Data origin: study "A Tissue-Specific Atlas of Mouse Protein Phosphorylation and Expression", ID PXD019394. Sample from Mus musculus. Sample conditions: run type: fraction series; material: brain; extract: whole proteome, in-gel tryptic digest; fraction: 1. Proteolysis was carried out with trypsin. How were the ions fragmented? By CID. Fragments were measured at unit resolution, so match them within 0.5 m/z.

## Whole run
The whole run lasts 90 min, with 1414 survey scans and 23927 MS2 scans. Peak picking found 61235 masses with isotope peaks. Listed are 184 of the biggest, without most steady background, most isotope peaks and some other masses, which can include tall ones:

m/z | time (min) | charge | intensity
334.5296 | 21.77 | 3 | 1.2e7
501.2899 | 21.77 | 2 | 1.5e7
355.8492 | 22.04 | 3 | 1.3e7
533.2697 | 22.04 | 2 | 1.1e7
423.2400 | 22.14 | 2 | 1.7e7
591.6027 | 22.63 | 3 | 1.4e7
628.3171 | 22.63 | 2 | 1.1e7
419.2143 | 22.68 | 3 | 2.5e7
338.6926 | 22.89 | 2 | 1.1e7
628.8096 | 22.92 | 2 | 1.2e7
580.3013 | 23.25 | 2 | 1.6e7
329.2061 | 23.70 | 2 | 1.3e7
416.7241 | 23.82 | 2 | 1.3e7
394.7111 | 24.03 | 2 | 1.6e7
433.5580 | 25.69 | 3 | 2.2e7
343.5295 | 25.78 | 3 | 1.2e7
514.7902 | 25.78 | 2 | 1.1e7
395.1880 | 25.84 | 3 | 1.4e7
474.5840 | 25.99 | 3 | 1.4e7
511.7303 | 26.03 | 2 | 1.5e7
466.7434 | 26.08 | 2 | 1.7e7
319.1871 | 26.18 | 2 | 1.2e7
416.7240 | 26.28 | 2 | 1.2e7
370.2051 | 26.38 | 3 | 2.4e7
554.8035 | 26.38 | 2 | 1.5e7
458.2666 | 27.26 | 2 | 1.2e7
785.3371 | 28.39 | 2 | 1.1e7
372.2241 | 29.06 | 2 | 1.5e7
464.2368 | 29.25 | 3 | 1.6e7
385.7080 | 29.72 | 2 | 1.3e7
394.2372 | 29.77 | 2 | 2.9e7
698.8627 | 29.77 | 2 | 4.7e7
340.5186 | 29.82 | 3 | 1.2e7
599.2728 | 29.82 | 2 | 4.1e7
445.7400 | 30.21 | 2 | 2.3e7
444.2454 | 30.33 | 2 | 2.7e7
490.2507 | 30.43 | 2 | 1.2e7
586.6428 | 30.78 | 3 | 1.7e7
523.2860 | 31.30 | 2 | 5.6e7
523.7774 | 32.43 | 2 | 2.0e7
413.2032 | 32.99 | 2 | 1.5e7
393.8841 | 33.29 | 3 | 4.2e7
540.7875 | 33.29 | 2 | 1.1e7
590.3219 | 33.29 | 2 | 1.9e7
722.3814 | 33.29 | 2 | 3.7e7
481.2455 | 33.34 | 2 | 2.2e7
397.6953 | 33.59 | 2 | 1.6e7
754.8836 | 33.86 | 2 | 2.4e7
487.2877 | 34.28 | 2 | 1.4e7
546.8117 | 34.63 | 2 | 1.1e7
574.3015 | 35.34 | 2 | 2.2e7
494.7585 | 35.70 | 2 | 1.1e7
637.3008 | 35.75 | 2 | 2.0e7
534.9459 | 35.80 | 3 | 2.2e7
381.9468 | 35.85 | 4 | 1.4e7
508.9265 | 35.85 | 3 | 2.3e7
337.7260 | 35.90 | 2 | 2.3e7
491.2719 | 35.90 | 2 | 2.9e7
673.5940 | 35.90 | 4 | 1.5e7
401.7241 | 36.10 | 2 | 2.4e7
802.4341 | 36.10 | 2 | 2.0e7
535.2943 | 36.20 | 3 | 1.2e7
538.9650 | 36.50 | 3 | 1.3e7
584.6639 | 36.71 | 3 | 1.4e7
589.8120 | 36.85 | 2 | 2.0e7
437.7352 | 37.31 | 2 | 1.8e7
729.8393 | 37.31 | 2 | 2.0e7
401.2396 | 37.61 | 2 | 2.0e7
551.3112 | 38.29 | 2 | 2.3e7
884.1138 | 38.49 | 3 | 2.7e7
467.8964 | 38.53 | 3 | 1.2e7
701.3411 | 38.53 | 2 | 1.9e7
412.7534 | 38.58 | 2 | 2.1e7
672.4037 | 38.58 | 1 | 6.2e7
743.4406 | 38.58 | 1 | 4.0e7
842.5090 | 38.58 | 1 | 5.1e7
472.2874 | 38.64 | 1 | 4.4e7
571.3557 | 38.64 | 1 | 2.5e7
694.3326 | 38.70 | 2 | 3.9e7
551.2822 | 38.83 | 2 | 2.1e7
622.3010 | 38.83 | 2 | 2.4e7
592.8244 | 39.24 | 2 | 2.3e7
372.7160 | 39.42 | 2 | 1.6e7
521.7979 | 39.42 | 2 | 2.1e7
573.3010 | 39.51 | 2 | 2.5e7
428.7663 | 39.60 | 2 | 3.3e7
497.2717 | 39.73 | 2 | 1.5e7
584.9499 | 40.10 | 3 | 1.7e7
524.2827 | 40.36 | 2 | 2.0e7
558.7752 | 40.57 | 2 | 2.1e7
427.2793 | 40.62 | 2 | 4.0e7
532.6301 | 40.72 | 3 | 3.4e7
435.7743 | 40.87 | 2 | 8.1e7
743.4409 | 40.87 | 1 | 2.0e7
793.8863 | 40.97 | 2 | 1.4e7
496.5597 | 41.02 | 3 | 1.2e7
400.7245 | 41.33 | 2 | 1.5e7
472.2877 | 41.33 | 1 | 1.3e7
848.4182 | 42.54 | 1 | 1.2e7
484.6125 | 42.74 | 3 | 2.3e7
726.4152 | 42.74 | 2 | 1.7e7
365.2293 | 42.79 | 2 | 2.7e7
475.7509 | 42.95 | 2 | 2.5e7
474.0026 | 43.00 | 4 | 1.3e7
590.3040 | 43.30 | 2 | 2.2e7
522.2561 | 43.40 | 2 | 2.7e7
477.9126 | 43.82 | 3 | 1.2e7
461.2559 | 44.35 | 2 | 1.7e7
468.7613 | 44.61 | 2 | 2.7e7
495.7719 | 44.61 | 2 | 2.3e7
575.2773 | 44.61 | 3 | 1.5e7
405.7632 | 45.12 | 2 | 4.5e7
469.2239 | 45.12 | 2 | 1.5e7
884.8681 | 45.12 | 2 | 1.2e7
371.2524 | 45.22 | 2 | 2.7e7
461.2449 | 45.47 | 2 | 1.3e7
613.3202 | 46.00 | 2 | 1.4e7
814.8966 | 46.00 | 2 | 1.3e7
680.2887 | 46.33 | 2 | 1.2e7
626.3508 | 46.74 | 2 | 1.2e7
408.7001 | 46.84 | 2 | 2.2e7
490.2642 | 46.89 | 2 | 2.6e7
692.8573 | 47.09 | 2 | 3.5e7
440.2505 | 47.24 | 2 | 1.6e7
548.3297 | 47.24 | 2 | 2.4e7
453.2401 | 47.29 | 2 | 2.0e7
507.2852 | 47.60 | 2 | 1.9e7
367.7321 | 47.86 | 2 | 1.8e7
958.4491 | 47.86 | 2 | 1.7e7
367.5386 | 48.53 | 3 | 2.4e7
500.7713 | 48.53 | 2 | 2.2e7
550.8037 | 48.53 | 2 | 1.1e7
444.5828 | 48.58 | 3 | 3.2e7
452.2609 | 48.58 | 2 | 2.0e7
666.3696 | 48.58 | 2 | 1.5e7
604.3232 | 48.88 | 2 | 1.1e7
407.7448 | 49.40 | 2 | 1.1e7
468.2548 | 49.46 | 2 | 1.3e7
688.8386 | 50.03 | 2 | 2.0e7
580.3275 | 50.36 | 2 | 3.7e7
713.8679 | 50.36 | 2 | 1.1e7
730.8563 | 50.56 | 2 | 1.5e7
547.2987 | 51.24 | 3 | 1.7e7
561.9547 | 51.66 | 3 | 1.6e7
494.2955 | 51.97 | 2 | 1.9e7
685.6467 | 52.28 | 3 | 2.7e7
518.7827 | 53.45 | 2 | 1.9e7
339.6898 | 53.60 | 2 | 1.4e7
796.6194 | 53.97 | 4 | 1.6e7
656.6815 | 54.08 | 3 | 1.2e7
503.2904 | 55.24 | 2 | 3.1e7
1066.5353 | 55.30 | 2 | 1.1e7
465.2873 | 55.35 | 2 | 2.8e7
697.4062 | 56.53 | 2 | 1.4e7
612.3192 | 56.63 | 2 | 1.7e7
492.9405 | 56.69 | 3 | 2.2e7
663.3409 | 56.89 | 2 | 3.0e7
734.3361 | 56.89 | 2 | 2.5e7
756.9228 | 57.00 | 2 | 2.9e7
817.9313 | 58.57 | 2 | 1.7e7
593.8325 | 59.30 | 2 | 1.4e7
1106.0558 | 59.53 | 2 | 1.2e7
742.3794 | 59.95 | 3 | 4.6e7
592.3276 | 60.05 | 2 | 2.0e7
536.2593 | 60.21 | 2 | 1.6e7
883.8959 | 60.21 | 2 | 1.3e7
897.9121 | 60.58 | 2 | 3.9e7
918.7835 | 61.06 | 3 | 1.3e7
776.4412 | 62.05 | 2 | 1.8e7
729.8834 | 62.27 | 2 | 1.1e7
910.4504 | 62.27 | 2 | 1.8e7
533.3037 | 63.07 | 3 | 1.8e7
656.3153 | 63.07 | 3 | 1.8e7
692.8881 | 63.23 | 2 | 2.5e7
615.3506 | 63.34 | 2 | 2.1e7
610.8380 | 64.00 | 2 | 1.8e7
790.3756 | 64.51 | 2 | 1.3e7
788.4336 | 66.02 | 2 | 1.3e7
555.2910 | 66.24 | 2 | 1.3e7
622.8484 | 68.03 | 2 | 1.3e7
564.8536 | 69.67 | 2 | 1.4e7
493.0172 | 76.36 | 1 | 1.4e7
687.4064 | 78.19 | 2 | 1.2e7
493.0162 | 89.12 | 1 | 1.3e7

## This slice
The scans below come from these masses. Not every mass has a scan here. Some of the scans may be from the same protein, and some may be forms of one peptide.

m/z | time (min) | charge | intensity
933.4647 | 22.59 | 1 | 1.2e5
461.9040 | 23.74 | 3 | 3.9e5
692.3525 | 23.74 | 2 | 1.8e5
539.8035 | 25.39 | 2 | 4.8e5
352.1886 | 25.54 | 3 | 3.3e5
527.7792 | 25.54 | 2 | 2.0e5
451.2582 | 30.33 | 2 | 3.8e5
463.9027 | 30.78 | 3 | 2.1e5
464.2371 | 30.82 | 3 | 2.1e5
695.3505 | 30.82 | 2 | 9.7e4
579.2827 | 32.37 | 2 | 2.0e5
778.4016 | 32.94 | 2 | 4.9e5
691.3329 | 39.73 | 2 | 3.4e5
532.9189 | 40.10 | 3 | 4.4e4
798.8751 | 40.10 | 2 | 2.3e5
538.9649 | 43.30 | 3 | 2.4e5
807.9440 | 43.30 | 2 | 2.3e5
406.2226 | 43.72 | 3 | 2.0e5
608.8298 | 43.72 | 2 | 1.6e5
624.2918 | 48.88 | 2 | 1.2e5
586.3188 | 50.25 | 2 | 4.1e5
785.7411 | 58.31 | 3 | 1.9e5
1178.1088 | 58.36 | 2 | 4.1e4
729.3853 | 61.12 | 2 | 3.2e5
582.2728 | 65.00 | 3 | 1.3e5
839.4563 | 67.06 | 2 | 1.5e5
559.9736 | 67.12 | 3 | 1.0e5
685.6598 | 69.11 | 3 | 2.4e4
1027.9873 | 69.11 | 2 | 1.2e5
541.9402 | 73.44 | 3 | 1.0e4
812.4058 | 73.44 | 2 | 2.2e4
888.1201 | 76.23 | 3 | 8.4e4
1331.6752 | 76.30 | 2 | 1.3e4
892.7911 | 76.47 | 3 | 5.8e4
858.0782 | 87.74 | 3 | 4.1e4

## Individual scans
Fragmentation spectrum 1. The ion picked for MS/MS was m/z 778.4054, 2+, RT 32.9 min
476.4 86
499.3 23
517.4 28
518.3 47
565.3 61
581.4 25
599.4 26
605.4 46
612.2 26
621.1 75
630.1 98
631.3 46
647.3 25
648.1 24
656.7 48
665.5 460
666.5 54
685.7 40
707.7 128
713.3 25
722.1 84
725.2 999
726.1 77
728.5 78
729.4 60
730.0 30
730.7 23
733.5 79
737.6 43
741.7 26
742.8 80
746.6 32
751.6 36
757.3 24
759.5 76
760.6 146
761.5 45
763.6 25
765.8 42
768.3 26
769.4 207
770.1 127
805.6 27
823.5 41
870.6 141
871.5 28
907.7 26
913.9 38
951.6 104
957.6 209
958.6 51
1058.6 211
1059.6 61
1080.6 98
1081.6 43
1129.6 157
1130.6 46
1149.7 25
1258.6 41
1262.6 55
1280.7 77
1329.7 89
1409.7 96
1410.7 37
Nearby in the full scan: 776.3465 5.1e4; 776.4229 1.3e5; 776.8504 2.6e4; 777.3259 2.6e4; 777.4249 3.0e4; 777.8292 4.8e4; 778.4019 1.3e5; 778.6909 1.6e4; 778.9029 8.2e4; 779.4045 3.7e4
Peptide candidates:
1) LLAEATSHQESIEK	0.99
Protein: Nesprin-1 (Syne1, Q6ZWR6)
Ions assigned:
y4	476.4
y10++	565.3
b6-H2O	581.4
b6	599.4
y5	605.4
y11++	630.1
y12++	665.5
y13++	722.1
y6	733.5
p-H2O++	769.4
b8-H2O	805.6
b8	823.5
y7	870.6
y7 isotope	871.5
b9	951.6
y8	957.6
y8 isotope	958.6
y9	1058.6
y9 isotope	1059.6
b10	1080.6
b10 isotope	1081.6
y10	1129.6
y10 isotope	1130.6
b11-H2O	1149.7
y11	1258.6
b12-H2O	1262.6
b12	1280.7
y12	1329.7
b13	1409.7
b13 isotope	1410.7

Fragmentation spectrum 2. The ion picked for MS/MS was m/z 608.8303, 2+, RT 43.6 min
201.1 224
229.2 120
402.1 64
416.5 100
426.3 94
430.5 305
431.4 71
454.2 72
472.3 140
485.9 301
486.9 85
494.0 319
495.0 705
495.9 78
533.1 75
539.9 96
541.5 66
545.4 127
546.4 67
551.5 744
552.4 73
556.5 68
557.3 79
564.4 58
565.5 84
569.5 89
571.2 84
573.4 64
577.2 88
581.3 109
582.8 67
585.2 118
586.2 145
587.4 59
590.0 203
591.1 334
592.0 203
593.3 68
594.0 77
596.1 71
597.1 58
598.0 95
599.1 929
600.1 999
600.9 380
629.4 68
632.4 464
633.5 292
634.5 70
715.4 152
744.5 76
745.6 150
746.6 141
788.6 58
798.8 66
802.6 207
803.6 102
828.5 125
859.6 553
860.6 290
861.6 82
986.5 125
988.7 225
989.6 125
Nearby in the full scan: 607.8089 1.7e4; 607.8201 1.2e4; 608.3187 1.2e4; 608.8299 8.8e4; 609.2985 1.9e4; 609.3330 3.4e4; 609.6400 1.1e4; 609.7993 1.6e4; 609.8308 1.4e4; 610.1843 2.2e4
Peptide candidates:
1) DLEGGISELKR	0.99
Protein: Nesprin-1 (Syne1, Q6ZWR6)
Ions assigned:
a2	201.1
b2	229.2
y7++	402.1
y3	416.5
y8++	430.5
b5-H2O	454.2
b5	472.3
y9++	495.0
y4	545.4
y10++	551.5
a6	557.3
b6	585.2
p-H2O++	600.1
y5	632.4
y6	745.6
y7	802.6
y7 isotope	803.6
y8	859.6
y8 isotope	860.6
y9	988.7
y9 isotope	989.6

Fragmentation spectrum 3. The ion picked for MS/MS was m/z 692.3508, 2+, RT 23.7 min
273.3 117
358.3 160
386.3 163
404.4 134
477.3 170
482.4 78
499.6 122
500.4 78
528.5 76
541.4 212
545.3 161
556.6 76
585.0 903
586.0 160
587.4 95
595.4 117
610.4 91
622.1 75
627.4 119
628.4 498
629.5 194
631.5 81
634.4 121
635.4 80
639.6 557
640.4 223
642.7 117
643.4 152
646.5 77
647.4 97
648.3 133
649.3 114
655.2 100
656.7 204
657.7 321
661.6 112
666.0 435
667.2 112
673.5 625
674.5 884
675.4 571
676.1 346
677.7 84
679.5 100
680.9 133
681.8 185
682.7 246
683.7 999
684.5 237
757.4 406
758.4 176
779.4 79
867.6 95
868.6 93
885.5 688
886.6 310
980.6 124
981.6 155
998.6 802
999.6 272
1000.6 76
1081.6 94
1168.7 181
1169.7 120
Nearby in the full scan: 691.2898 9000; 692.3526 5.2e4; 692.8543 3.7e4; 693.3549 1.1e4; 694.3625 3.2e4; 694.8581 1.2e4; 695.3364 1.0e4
Peptide candidates:
1) SQGIIQESHTQR	0.99
Protein: Nesprin-1 (Syne1, Q6ZWR6)
Ions assigned:
b3	273.3
a4	358.3
b4	386.3
y3	404.4
b5-NH3	482.4
y4	541.4
y9++	556.6
y10++	585.0
b6-NH3 or y5-H2O	610.4
b6	627.4
y5	628.4
y5 isotope	629.5
p-H2O++	683.7
y6	757.4
y6 isotope	758.4
y7	885.5
y7 isotope	886.6
b9	980.6
y8	998.6
y8 isotope	999.6
b10	1081.6
y10	1168.7
y10 isotope	1169.7

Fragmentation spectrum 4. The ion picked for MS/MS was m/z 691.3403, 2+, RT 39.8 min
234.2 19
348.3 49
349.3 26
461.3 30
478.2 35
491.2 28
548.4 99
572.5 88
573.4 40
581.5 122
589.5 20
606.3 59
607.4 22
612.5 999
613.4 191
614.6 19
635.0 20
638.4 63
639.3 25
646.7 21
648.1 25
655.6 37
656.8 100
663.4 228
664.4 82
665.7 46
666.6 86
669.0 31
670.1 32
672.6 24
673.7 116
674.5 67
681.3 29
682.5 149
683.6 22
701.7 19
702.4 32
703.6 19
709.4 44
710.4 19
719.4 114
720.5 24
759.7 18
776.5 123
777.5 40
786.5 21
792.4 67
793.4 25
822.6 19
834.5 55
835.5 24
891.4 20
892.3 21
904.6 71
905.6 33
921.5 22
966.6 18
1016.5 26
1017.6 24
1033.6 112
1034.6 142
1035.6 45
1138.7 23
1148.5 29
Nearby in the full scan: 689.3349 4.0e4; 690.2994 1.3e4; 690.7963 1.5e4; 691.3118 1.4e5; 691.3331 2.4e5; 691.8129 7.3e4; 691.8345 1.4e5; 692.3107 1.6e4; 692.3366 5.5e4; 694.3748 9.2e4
Peptide candidates:
1) GYQEQIDSLNSK	0.90
Protein: Nesprin-1 (Syne1, Q6ZWR6)
Ions assigned:
y2	234.2
y3	348.3
b3	349.3
y4	461.3
b4	478.2
y5	548.4
y10-H2O++	572.5
y10++	581.5
b5	606.3
b5 isotope	607.4
y6	663.4
y6 isotope	664.4
p-H2O++	682.5
b6-NH3	702.4
b6	719.4
b6 isotope	720.5
y7	776.5
y7 isotope	777.5
b7	834.5
b7 isotope	835.5
y8	904.6
y8 isotope	905.6
b8	921.5
y9	1033.6
b9	1034.6
b9 isotope	1035.6
b10	1148.5

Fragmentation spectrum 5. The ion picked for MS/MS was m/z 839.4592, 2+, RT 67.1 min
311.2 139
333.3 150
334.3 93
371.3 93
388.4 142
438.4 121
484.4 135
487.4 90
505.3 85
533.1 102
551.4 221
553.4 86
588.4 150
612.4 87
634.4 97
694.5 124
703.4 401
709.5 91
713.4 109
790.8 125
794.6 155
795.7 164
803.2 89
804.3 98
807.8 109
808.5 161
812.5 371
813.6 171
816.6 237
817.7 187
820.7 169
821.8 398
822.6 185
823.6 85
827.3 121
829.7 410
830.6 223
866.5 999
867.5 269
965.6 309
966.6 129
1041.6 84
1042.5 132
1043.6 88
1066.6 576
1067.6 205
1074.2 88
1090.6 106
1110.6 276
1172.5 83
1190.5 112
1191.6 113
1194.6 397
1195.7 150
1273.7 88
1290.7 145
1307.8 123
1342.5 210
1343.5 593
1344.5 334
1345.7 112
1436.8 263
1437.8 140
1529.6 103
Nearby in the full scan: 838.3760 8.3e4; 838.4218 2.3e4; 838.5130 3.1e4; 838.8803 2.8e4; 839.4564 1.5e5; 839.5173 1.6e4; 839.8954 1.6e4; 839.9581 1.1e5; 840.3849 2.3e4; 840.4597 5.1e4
Peptide candidates:
1) LQELQTVYDTVLQK	0.99
Protein: Nesprin-1 (Syne1, Q6ZWR6)
Ions assigned:
b3 or y3-NH3	371.3
y3	388.4
b4	484.4
y4	487.4
y5	588.4
b5	612.4
y6	703.4
b6	713.4
b7-H2O	794.6
b7	812.5
b7 isotope	813.6
y7	866.5
y7 isotope	867.5
y8	965.6
y8 isotope	966.6
y9	1066.6
y9 isotope	1067.6
b9	1090.6
b10	1191.6
y10	1194.6
y10 isotope	1195.7
b11-NH3	1273.7
b11	1290.7
y11	1307.8
y12	1436.8
y12 isotope	1437.8

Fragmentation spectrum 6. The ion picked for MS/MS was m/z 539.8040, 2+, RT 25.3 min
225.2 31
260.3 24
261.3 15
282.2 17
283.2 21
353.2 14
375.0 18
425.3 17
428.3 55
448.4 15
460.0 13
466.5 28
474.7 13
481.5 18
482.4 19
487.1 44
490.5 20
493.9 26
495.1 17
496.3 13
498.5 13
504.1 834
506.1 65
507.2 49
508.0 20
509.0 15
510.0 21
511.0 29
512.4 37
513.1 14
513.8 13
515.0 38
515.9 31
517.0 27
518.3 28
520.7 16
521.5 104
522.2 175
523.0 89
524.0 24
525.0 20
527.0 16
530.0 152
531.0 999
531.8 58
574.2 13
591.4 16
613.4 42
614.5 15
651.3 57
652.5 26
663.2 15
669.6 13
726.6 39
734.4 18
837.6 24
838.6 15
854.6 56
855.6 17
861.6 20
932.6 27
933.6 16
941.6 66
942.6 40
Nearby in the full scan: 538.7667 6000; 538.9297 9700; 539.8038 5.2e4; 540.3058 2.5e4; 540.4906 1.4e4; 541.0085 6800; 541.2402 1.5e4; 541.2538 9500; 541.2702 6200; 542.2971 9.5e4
Peptide candidates:
1) HSQLGQPLAK	0.99
Protein: Nesprin-1 (Syne1, Q6ZWR6)
Ions assigned:
b2	225.2
y4	428.3
p-H2O++	531.0
y6	613.4
y6 isotope	614.5
b6	651.3
b6 isotope	652.5
y7	726.6
y8-NH3	837.6
y8-NH3 isotope	838.6
y8	854.6
y8 isotope	855.6
b8	861.6
b9	932.6
b9 isotope	933.6
y9	941.6
y9 isotope	942.6

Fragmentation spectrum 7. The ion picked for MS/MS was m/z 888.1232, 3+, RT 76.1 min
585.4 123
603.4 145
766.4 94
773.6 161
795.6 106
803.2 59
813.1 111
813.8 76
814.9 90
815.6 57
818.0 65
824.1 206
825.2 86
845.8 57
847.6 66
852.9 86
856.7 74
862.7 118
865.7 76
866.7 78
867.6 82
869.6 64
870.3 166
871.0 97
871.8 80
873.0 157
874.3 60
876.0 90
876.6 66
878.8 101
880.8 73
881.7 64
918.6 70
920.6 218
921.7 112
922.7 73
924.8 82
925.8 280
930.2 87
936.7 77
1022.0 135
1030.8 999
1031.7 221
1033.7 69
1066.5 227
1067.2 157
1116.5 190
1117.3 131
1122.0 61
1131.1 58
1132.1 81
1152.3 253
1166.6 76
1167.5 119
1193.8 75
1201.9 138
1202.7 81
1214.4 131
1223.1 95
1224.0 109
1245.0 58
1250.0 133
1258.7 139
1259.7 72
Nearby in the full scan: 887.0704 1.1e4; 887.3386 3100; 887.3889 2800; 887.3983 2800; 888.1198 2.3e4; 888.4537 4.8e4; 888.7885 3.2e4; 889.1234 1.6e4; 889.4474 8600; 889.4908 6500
Peptide candidates:
1) LFVATAPLPEETEAC(cam)LFNQEALAK	0.90
Protein: Nesprin-1 (Syne1, Q6ZWR6)
Ions assigned:
b6-H2O	585.4
b6	603.4
y7	773.6
b8-H2O	795.6
b15++	815.6
y8	920.6
y8 isotope	921.7
y16++	925.8
b17-H2O++	936.7
y18++	1030.8
y9	1033.7
y19++ or b19++	1066.5
y20++	1116.5
b20++	1131.1
y21++	1152.3
b21++	1166.6
y10	1193.8
y22++	1201.9
b22-H2O++	1214.4
b22++	1223.1
b23++	1258.7

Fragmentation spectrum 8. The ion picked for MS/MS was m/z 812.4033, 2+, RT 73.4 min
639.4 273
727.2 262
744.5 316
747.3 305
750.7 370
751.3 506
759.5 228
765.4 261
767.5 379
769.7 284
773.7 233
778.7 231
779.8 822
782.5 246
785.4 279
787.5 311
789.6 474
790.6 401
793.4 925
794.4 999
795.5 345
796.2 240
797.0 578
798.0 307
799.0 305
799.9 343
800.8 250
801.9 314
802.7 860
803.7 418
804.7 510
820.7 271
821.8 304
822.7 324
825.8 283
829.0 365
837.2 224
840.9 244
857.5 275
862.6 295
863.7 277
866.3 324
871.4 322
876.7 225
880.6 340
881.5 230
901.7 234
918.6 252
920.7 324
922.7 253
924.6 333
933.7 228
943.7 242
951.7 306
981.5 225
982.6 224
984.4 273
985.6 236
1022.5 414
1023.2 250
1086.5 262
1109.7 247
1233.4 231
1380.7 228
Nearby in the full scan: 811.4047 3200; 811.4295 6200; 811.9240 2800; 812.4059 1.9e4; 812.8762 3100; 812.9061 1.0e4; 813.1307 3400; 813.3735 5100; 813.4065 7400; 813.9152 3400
Peptide candidates:
1) LMELDAAIQTFSER	0.99
Protein: Nesprin-1 (Syne1, Q6ZWR6)
Ions assigned:
y5	639.4
b7	744.5
y6	767.5
b8	857.5
y7-H2O	862.6
y7	880.6
y7 isotope	881.5
y8	951.7
y9	1022.5
b10	1086.5

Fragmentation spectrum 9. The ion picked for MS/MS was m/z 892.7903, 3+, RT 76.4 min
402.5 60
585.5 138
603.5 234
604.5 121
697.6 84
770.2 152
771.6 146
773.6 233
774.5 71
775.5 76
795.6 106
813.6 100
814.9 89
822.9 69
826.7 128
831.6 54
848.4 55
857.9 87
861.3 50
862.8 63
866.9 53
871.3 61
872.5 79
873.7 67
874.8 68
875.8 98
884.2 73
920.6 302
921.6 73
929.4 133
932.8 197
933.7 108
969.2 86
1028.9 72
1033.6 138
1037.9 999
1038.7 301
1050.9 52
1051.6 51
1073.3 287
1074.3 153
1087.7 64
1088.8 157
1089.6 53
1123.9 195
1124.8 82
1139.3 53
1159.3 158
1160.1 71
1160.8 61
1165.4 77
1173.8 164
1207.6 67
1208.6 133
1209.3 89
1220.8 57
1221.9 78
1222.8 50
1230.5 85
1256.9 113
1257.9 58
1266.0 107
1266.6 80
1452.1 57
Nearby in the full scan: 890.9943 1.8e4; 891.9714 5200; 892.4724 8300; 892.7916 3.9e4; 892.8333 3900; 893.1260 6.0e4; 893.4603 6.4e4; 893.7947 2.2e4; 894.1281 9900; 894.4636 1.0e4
Compared with scan 7, the neutral mass is about 14.00 Da heavier. The peaks in common include scan 7's b6, y7, y8 and y9. Moved by the same mass, divided by the ion's charge: scan 7's b21++ to 1173.8, b22++ to 1230.5, b23++ to 1266.0, y10 to 1207.6, y16++ to 932.8.
Peptide candidates:
1) LFVATAPLPEETEAC(pam)LFNQEALAK	0.65
Protein: Nesprin-1 (Syne1, Q6ZWR6), if the peptide is right
Ions assigned:
b6-H2O	585.5
b6	603.5
b6 isotope	604.5
y7	773.6
y7 isotope	774.5
b8-H2O	795.6
b8	813.6
y15++	884.2
y8	920.6
y8 isotope	921.6
y16++	932.8
y9	1033.6
y18++	1037.9
y19++	1073.3
y20++	1123.9
y21++	1159.3
b21++	1173.8
y10	1207.6
y22++	1208.6
b22++	1230.5
b23-H2O++	1256.9
b23++	1266.0

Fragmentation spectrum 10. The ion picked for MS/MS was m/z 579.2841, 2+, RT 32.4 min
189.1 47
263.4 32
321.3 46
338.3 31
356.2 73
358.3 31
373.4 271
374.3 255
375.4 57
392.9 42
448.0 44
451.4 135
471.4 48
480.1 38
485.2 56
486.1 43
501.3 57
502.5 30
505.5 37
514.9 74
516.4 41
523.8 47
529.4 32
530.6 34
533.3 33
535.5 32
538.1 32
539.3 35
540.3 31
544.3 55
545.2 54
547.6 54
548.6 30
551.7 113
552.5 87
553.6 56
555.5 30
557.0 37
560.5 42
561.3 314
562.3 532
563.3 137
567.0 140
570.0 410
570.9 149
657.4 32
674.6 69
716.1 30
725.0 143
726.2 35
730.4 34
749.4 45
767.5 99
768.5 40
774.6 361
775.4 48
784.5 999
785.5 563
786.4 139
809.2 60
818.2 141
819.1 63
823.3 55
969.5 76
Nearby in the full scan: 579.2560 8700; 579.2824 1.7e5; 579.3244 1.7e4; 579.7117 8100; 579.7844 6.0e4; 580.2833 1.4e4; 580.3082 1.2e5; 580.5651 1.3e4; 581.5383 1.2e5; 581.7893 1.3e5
Peptide candidates:
1) STGQPWQPEK	0.99
Protein: Nesprin-1 (Syne1, Q6ZWR6)
Ions assigned:
y3	373.4
b4	374.3
b4 isotope	375.4
b5	471.4
y4	501.3
p-H2O++	570.0
b6	657.4
b7-H2O or y6-NH3	767.5
y6	784.5
y8	969.5

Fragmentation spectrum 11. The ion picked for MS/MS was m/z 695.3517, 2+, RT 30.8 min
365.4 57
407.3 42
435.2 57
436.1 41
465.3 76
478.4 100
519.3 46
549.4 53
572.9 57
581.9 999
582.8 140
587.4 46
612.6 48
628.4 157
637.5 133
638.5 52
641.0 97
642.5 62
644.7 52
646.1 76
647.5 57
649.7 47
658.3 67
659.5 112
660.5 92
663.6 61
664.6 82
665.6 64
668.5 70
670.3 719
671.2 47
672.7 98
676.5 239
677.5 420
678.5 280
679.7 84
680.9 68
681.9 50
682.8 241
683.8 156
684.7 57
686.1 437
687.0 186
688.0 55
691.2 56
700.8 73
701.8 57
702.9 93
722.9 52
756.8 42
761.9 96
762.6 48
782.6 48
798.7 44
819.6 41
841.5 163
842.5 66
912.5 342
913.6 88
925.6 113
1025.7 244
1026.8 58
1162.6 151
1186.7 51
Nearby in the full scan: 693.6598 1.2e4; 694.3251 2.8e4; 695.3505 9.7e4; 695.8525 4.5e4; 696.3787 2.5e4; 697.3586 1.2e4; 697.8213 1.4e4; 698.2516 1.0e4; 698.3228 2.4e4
Peptide candidates:
1) VQHLANVYC(cam)TGK	0.99
Protein: Nesprin-1 (Syne1, Q6ZWR6)
Ions assigned:
b3	365.4
y4	465.3
b4	478.4
b5	549.4
y10++	581.9
y5	628.4
y11++	646.1
b6	663.6
p-H2O++	686.1
b7	762.6
y7	841.5
y7 isotope	842.5
y8	912.5
y8 isotope	913.6
b8	925.6
y9	1025.7
y9 isotope	1026.8
y10	1162.6
b10	1186.7

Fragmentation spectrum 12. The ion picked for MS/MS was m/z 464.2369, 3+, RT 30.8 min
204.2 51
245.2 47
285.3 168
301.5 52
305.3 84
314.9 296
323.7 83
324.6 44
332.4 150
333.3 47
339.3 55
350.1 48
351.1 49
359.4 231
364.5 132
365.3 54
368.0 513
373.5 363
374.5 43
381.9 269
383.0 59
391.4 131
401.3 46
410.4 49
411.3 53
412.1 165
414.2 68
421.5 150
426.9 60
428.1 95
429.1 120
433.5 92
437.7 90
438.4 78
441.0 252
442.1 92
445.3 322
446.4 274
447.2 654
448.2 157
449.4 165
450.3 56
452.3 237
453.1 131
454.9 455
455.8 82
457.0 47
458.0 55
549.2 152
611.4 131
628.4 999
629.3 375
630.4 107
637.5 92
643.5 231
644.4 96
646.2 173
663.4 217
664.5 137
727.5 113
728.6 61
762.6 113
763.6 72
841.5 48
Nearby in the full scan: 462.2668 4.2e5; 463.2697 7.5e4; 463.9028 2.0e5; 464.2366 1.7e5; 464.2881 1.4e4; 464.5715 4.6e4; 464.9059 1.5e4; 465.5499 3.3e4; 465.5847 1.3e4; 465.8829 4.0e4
Peptide candidates:
1) VQHLANVYC(cam)TGK selected as M+1	0.99
Protein: Nesprin-1 (Syne1, Q6ZWR6)
Ions assigned:
y2	204.2
y3	305.3
y5++	314.9
b6++	332.4
y6++	364.5
b7++	381.9
y7++	421.5
b5	549.2
y5-NH3	611.4
y5	628.4
y5 isotope	629.3
y11++	646.2
b6	663.4
y6	727.5
y6 isotope	728.6
b7	762.6
b7 isotope	763.6
y7	841.5

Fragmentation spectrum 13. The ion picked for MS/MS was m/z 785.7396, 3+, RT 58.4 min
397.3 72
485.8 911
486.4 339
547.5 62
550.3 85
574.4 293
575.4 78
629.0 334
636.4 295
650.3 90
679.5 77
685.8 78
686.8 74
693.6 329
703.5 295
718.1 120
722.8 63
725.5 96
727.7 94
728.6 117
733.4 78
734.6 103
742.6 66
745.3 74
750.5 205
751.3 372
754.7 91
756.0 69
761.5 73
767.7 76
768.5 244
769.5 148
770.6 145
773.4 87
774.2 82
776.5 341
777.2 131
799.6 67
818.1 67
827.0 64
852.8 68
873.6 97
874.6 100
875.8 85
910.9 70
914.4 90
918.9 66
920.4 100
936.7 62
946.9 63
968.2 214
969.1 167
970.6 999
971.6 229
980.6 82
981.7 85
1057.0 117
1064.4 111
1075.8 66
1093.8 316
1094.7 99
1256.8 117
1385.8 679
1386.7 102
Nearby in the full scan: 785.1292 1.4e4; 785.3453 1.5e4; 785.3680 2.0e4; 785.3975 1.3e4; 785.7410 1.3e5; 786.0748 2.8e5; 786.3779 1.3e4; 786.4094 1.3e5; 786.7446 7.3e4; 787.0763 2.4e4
Peptide candidates:
1) IPPSAAVSQELYEPGLEPSATAK	0.90
Protein: Nesprin-1 (Syne1, Q6ZWR6)
Ions assigned:
y10++	485.8
b11++	547.5
y11++	550.3
y6	574.4
y6 isotope	575.4
b12++	629.0
b7	636.4
y13-H2O++	679.5
b13++	693.6
y7	703.5
b15-H2O++	761.5
y8-NH3	799.6
b16-H2O++	818.1
b16++	827.0
y9	873.6
y18-H2O++	936.7
y10	970.6
y10 isotope	971.6
b10	980.6
b11-H2O	1075.8
b11	1093.8
b11 isotope	1094.7
b12	1256.8
b13	1385.8
b13 isotope	1386.7

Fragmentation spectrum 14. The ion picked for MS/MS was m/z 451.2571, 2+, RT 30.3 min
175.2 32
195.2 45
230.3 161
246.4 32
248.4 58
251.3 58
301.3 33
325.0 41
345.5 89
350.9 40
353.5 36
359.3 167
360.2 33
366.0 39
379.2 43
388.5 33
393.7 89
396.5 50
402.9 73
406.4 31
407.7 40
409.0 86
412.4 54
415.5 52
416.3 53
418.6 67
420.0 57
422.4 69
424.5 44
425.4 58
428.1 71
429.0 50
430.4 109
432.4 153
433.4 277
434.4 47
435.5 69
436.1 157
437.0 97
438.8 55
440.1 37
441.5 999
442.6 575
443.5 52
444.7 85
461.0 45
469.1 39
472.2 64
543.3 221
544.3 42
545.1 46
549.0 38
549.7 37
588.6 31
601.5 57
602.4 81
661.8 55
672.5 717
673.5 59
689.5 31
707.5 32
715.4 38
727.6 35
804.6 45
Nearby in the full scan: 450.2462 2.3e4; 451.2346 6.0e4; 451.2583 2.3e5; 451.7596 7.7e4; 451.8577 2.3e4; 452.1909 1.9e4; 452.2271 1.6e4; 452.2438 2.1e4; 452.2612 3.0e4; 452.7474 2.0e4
Peptide candidates:
1) TQEAILAR	0.95
Protein: Nesprin-1 (Syne1, Q6ZWR6)
Ions assigned:
y1	175.2
b2	230.3
y2	246.4
y3 or b3	359.3
b4	430.4
b5 or y5	543.3
y6	672.5
y6 isotope	673.5
b7	727.6

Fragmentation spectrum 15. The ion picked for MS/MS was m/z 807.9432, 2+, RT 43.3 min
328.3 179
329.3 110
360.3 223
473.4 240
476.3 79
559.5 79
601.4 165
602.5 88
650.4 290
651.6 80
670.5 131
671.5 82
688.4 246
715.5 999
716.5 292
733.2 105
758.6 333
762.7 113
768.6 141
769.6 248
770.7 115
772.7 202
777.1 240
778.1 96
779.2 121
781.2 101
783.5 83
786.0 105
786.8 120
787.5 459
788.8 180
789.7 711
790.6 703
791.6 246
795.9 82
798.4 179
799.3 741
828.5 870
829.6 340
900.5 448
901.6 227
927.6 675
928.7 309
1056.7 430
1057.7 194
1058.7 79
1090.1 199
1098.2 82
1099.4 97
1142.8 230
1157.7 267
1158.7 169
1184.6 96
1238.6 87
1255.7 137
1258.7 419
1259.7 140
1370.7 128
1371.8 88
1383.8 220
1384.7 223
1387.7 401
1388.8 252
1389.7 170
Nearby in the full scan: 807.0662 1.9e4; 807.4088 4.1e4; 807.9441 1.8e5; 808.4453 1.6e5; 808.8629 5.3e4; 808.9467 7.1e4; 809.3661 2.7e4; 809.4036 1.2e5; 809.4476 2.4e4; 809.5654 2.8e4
Peptide candidates:
1) VKETTEVINQLQGR	0.99
Protein: Nesprin-1 (Syne1, Q6ZWR6)
Ions assigned:
y3	360.3
y4	473.4
b5	559.5
y5	601.4
b6-H2O	670.5
b6	688.4
y6	715.5
y6 isotope	716.5
y13++	758.6
b7-H2O	769.6
b7-H2O isotope	770.7
b7	787.5
p-H2O++	799.3
y7	828.5
y7 isotope	829.6
b8	900.5
b8 isotope	901.6
y8	927.6
y8 isotope	928.7
y9	1056.7
y9 isotope	1057.7
b10	1142.8
y10	1157.7
y10 isotope	1158.7
b11	1255.7
y11	1258.7
y11 isotope	1259.7
y12-NH3	1370.7
y12-NH3 isotope	1371.8
b12	1383.8
b12 isotope	1384.7
y12	1387.7
y12 isotope	1388.8

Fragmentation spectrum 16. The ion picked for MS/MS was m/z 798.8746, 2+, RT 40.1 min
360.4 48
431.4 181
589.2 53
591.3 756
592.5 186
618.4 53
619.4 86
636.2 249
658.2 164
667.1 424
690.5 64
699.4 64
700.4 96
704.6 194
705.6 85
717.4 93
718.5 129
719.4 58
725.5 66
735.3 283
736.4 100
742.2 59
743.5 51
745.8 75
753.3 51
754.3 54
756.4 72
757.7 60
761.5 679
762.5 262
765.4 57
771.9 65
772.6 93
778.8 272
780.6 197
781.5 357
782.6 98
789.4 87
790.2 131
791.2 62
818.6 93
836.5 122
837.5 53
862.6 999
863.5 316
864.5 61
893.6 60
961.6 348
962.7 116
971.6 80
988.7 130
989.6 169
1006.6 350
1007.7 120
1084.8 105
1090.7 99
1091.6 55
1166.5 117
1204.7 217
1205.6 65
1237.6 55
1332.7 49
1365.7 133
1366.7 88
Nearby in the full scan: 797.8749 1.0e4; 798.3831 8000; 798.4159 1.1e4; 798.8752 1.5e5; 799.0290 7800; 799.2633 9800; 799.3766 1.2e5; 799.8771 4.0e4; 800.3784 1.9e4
Peptide candidates:
1) TYQNEVTGLC(cam)AQGR	0.99
Protein: Nesprin-1 (Syne1, Q6ZWR6)
Ions assigned:
y3	360.4
y4	431.4
y5	591.3
y5 isotope	592.5
b5-H2O	618.4
b5-NH3	619.4
b5	636.2
y12++	667.1
y6	704.6
y6 isotope	705.6
b6-H2O	717.4
b6-NH3	718.5
b6-NH3 isotope	719.4
b6	735.3
b6 isotope	736.4
y7-H2O	743.5
y7	761.5
y7 isotope	762.5
p-H2O++	790.2
b7-H2O	818.6
b7	836.5
b7 isotope	837.5
y8	862.6
y8 isotope	863.5
b8	893.6
y9	961.6
y9 isotope	962.7
b9-H2O	988.7
b9-NH3	989.6
b9	1006.6
b9 isotope	1007.7
y10	1090.7
y10 isotope	1091.6
b10	1166.5
y11	1204.7
y11 isotope	1205.6
b11	1237.6
y12	1332.7
b12	1365.7
b12 isotope	1366.7

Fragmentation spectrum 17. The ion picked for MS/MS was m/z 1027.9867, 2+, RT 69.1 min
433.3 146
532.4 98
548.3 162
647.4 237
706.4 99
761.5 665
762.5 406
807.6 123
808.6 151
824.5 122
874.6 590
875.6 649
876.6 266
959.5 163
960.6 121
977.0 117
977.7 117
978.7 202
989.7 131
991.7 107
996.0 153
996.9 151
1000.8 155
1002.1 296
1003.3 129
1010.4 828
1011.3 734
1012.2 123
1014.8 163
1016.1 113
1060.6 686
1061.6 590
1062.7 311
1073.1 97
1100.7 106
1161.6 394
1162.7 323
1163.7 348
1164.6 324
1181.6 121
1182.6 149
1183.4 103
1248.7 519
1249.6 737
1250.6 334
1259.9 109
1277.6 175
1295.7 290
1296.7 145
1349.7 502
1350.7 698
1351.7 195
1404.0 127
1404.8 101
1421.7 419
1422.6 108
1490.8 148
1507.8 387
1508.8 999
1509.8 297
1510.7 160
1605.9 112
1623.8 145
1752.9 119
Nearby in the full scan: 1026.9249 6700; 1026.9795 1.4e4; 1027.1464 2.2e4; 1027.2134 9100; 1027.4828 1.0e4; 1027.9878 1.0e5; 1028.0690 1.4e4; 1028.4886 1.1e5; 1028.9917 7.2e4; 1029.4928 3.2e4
Peptide candidates:
1) LYDGVSATSTWLNDVEER	0.99
Protein: Nesprin-1 (Syne1, Q6ZWR6)
Ions assigned:
y3	433.3
y4	532.4
b5	548.3
y5	647.4
b7	706.4
y6	761.5
y6 isotope	762.5
b8	807.6
y7	874.6
y8	1060.6
y9	1161.6
y9 isotope	1162.7
b11	1181.6
y10	1248.7
y11	1349.7
y13-NH3	1490.8
y13	1507.8
b15-NH3	1605.9

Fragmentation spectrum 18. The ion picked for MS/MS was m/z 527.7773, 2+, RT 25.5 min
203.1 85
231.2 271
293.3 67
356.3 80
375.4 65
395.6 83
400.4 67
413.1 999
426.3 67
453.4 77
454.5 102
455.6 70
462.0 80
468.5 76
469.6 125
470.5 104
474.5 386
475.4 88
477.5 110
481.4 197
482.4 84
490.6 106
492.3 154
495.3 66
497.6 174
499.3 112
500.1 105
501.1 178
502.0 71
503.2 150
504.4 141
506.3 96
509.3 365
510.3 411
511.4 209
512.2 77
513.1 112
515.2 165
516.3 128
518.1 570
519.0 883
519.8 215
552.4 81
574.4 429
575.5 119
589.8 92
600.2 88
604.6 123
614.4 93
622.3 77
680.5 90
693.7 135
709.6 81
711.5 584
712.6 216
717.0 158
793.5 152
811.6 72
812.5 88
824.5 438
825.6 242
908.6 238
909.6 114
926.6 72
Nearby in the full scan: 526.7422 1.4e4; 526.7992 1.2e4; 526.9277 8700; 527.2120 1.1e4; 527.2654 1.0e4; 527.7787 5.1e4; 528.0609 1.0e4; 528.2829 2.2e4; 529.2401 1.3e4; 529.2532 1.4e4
Peptide candidates:
1) TELHAQLDK	0.99
Protein: Nesprin-1 (Syne1, Q6ZWR6)
Ions assigned:
a2	203.1
b2	231.2
y6++	356.3
y3	375.4
y7++	413.1
y8-H2O++	468.5
y8++	477.5
b4	481.4
b4 isotope	482.4
y4	503.2
p-H2O++	519.0
b5	552.4
y5	574.4
y5 isotope	575.5
b6	680.5
y6	711.5
y6 isotope	712.6
b7	793.5
y7	824.5
y7 isotope	825.6
b8	908.6
b8 isotope	909.6

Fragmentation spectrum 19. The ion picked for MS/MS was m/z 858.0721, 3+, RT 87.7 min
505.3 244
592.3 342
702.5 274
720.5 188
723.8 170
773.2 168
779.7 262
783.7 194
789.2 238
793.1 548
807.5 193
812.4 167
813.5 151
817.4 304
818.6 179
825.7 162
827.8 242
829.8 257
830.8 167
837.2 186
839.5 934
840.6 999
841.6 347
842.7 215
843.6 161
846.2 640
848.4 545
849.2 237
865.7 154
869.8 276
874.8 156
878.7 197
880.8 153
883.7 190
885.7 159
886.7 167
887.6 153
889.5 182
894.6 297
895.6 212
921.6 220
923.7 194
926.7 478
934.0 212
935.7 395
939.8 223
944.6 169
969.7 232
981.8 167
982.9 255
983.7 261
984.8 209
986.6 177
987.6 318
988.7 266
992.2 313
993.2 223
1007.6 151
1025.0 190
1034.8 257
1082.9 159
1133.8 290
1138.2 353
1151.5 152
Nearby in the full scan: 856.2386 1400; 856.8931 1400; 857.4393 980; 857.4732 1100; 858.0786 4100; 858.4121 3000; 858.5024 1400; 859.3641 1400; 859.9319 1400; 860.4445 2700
Peptide candidates:
1) TSVTSLLDGLSQ(deam)AFGEASSQSGGTDR	0.65
2) TSVTSLLDGLSQAFGEASSQSGGTDR selected as M+1	0.15
A deamidated peptide is hard to tell from a heavier isotope of the unmodified one.
Protein: Nesprin-1 (Syne1, Q6ZWR6)
Ions assigned (top candidate):
y5	505.3
y6	592.3
b7	702.5
y7	720.5
y8	807.5
b8	817.4
b8 isotope	818.6
y18++	878.7
b18++	883.7
y9	894.6
y9 isotope	895.6
b10	987.6
b21++	1034.8
y12	1151.5

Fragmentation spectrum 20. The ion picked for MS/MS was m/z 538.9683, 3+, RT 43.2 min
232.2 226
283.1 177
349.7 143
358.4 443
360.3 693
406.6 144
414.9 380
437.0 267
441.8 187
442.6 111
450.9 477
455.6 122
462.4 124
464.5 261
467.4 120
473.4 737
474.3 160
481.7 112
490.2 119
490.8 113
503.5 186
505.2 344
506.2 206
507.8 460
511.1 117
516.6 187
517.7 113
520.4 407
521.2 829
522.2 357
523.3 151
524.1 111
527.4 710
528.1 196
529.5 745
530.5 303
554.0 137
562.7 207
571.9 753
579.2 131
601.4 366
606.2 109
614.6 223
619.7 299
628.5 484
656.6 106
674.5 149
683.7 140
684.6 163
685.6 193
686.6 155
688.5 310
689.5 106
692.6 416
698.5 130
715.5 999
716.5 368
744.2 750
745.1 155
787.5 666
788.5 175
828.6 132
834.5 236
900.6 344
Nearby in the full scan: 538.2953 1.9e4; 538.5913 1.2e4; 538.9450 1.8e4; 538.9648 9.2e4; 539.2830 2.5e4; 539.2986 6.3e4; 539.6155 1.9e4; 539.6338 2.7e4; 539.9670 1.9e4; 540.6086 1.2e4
The same neutral mass as scan 15, at another charge and at about the same time. The peaks in common include that scan's b6, b7, b8, y3, y4, y5, y6 and y7.
Peptide candidates:
1) VKETTEVINQLQGR	0.90
Protein: Nesprin-1 (Syne1, Q6ZWR6)
Ions assigned:
y2	232.2
y6++	358.4
y3	360.3
y7++	414.9
b8-H2O++	441.8
b8++	450.9
y8++	464.5
y4	473.4
y4 isotope	474.3
b9++	507.8
b10++	571.9
y5	601.4
b11++	628.5
b6	688.5
b6 isotope	689.5
b12++	692.6
y6-NH3	698.5
y6	715.5
y6 isotope	716.5
b7	787.5
b7 isotope	788.5
y7	828.6
b8	900.6

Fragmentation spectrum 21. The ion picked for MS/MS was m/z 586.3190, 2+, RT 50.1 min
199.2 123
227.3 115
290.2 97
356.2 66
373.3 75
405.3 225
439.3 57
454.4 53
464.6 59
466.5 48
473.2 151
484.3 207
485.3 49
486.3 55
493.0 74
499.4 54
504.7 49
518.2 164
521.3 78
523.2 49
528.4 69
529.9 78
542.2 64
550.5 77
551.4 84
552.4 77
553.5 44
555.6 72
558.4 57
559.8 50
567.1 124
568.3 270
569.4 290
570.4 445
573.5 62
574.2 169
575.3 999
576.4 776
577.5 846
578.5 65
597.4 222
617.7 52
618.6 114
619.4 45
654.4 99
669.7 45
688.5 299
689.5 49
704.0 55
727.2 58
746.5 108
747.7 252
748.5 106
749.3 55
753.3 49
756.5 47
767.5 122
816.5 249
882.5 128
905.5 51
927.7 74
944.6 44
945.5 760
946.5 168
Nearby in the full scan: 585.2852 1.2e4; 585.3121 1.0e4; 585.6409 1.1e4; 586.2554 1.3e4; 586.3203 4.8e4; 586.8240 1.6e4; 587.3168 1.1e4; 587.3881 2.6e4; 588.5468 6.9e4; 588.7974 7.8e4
Peptide candidates:
1) LIEQLGLDDR	0.99
Protein: Nesprin-1 (Syne1, Q6ZWR6)
Ions assigned:
a2	199.2
b2	227.3
y2	290.2
b3	356.2
y3	405.3
y8++	473.2
b4	484.3
b4 isotope	485.3
y4	518.2
y9++	529.9
a5	569.4
y5	575.3
p-H2O++	577.5
b5	597.4
b6	654.4
y6	688.5
y6 isotope	689.5
b7	767.5
y7	816.5
b8	882.5
y8	945.5
y8 isotope	946.5

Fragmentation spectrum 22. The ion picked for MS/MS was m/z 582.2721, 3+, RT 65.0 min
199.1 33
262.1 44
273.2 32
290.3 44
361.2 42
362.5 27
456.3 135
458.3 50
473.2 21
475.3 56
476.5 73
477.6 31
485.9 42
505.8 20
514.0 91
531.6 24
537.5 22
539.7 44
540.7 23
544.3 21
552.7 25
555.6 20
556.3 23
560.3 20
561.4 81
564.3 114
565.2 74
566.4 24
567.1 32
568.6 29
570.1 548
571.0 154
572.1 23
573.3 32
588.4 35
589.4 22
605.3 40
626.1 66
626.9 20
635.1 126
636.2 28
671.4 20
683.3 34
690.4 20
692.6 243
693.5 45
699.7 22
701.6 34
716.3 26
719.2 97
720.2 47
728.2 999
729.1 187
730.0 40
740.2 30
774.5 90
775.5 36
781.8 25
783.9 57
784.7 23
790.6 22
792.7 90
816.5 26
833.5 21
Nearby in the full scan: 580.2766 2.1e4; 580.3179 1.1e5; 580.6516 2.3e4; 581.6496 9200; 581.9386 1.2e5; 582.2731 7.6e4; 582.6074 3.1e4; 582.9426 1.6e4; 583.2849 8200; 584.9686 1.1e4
Peptide candidates:
1) C(cam)EADELDHWLLNTK selected as M+1	0.99
Protein: Nesprin-1 (Syne1, Q6ZWR6)
Ions assigned:
b2	290.3
b3	361.2
y7++	456.3
y4	475.3
y8++	514.0
y9-H2O++	561.4
y9++ or b9-H2O++	570.1
y5	588.4
b5	605.3
y10++	635.1
y11++	692.6
y12-H2O++	719.2
y12++	728.2
y6	774.5
y6 isotope	775.5
y13++	792.7
b7	833.5

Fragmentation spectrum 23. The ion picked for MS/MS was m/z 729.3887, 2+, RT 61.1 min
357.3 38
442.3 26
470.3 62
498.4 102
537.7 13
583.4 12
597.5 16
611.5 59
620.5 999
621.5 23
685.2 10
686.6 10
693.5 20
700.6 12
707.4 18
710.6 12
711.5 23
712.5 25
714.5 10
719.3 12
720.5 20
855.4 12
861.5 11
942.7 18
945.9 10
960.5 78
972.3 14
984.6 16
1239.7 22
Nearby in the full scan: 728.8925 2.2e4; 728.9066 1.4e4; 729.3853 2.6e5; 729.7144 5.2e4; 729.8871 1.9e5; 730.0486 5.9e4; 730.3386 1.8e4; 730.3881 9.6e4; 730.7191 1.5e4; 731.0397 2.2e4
Peptide candidates:
1) AFPGTEEEVPILR	0.99
Protein: Nesprin-1 (Syne1, Q6ZWR6)
Ions assigned:
y4	498.4
y5	597.5
y11-H2O++	611.5
y11++	620.5
b9	960.5
y11	1239.7

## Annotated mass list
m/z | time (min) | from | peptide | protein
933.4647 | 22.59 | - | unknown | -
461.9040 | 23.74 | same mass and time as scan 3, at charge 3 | SQGIIQESHTQR | Syne1
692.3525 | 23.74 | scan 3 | SQGIIQESHTQR | Syne1
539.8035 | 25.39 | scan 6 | HSQLGQPLAK | Syne1
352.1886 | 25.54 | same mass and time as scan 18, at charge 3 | TELHAQLDK | Syne1
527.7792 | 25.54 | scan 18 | TELHAQLDK | Syne1
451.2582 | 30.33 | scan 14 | TQEAILAR | Syne1
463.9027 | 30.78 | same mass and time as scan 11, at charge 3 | VQHLANVYC(cam)TGK | Syne1
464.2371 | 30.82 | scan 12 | VQHLANVYC(cam)TGK selected as M+1 | Syne1
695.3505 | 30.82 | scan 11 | VQHLANVYC(cam)TGK | Syne1
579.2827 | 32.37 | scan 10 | STGQPWQPEK | Syne1
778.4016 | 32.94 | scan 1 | LLAEATSHQESIEK | Syne1
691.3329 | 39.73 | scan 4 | GYQEQIDSLNSK | Syne1
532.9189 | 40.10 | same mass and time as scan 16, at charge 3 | TYQNEVTGLC(cam)AQGR | Syne1
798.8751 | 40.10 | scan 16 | TYQNEVTGLC(cam)AQGR | Syne1
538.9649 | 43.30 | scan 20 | VKETTEVINQLQGR | Syne1
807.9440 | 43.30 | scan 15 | VKETTEVINQLQGR | Syne1
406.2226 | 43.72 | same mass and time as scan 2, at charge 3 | DLEGGISELKR | Syne1
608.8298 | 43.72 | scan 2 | DLEGGISELKR | Syne1
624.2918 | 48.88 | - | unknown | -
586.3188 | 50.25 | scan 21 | LIEQLGLDDR | Syne1
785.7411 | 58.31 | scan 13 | IPPSAAVSQELYEPGLEPSATAK | Syne1
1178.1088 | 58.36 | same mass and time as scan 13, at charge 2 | IPPSAAVSQELYEPGLEPSATAK | Syne1
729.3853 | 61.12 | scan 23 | AFPGTEEEVPILR | Syne1
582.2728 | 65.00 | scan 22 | C(cam)EADELDHWLLNTK selected as M+1 | Syne1
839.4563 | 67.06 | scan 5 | LQELQTVYDTVLQK | Syne1
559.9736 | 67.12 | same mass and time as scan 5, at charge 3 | LQELQTVYDTVLQK | Syne1
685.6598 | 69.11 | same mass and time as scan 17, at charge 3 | LYDGVSATSTWLNDVEER | Syne1
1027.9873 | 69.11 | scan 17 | LYDGVSATSTWLNDVEER | Syne1
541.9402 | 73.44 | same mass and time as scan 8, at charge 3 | LMELDAAIQTFSER | Syne1
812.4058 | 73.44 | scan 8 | LMELDAAIQTFSER | Syne1
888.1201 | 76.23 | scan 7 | LFVATAPLPEETEAC(cam)LFNQEALAK | Syne1
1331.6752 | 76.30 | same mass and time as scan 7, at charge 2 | LFVATAPLPEETEAC(cam)LFNQEALAK | Syne1
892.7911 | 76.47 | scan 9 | LFVATAPLPEETEAC(pam)LFNQEALAK (uncertain) | Syne1, if the peptide is right
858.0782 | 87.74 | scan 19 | TSVTSLLDGLSQ(deam)AFGEASSQSGGTDR (uncertain) | Syne1

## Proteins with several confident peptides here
- Scans 1, 2, 3, 4, 5, 6, 7, 8, 10, 11, 12, 13, 14, 15, 16, 17, 18, 19, 20, 21, 22 and 23: 20 peptides of Nesprin-1 (Syne1, Q6ZWR6). These scans cover residues 4300-4309, 4503-4516, 4534-4547, 4594-4602, 4664-4671, 4740-4749, 5080-5091, 5218-5231, 5281-5293, 5361-5374, 5474-5497, 5588-5599, 5799-5810, 5923-5945, 6099-6112, 6352-6377, 6386-6427 and 6538-6548 of its 8799 residues. Scan 9 may belong here too.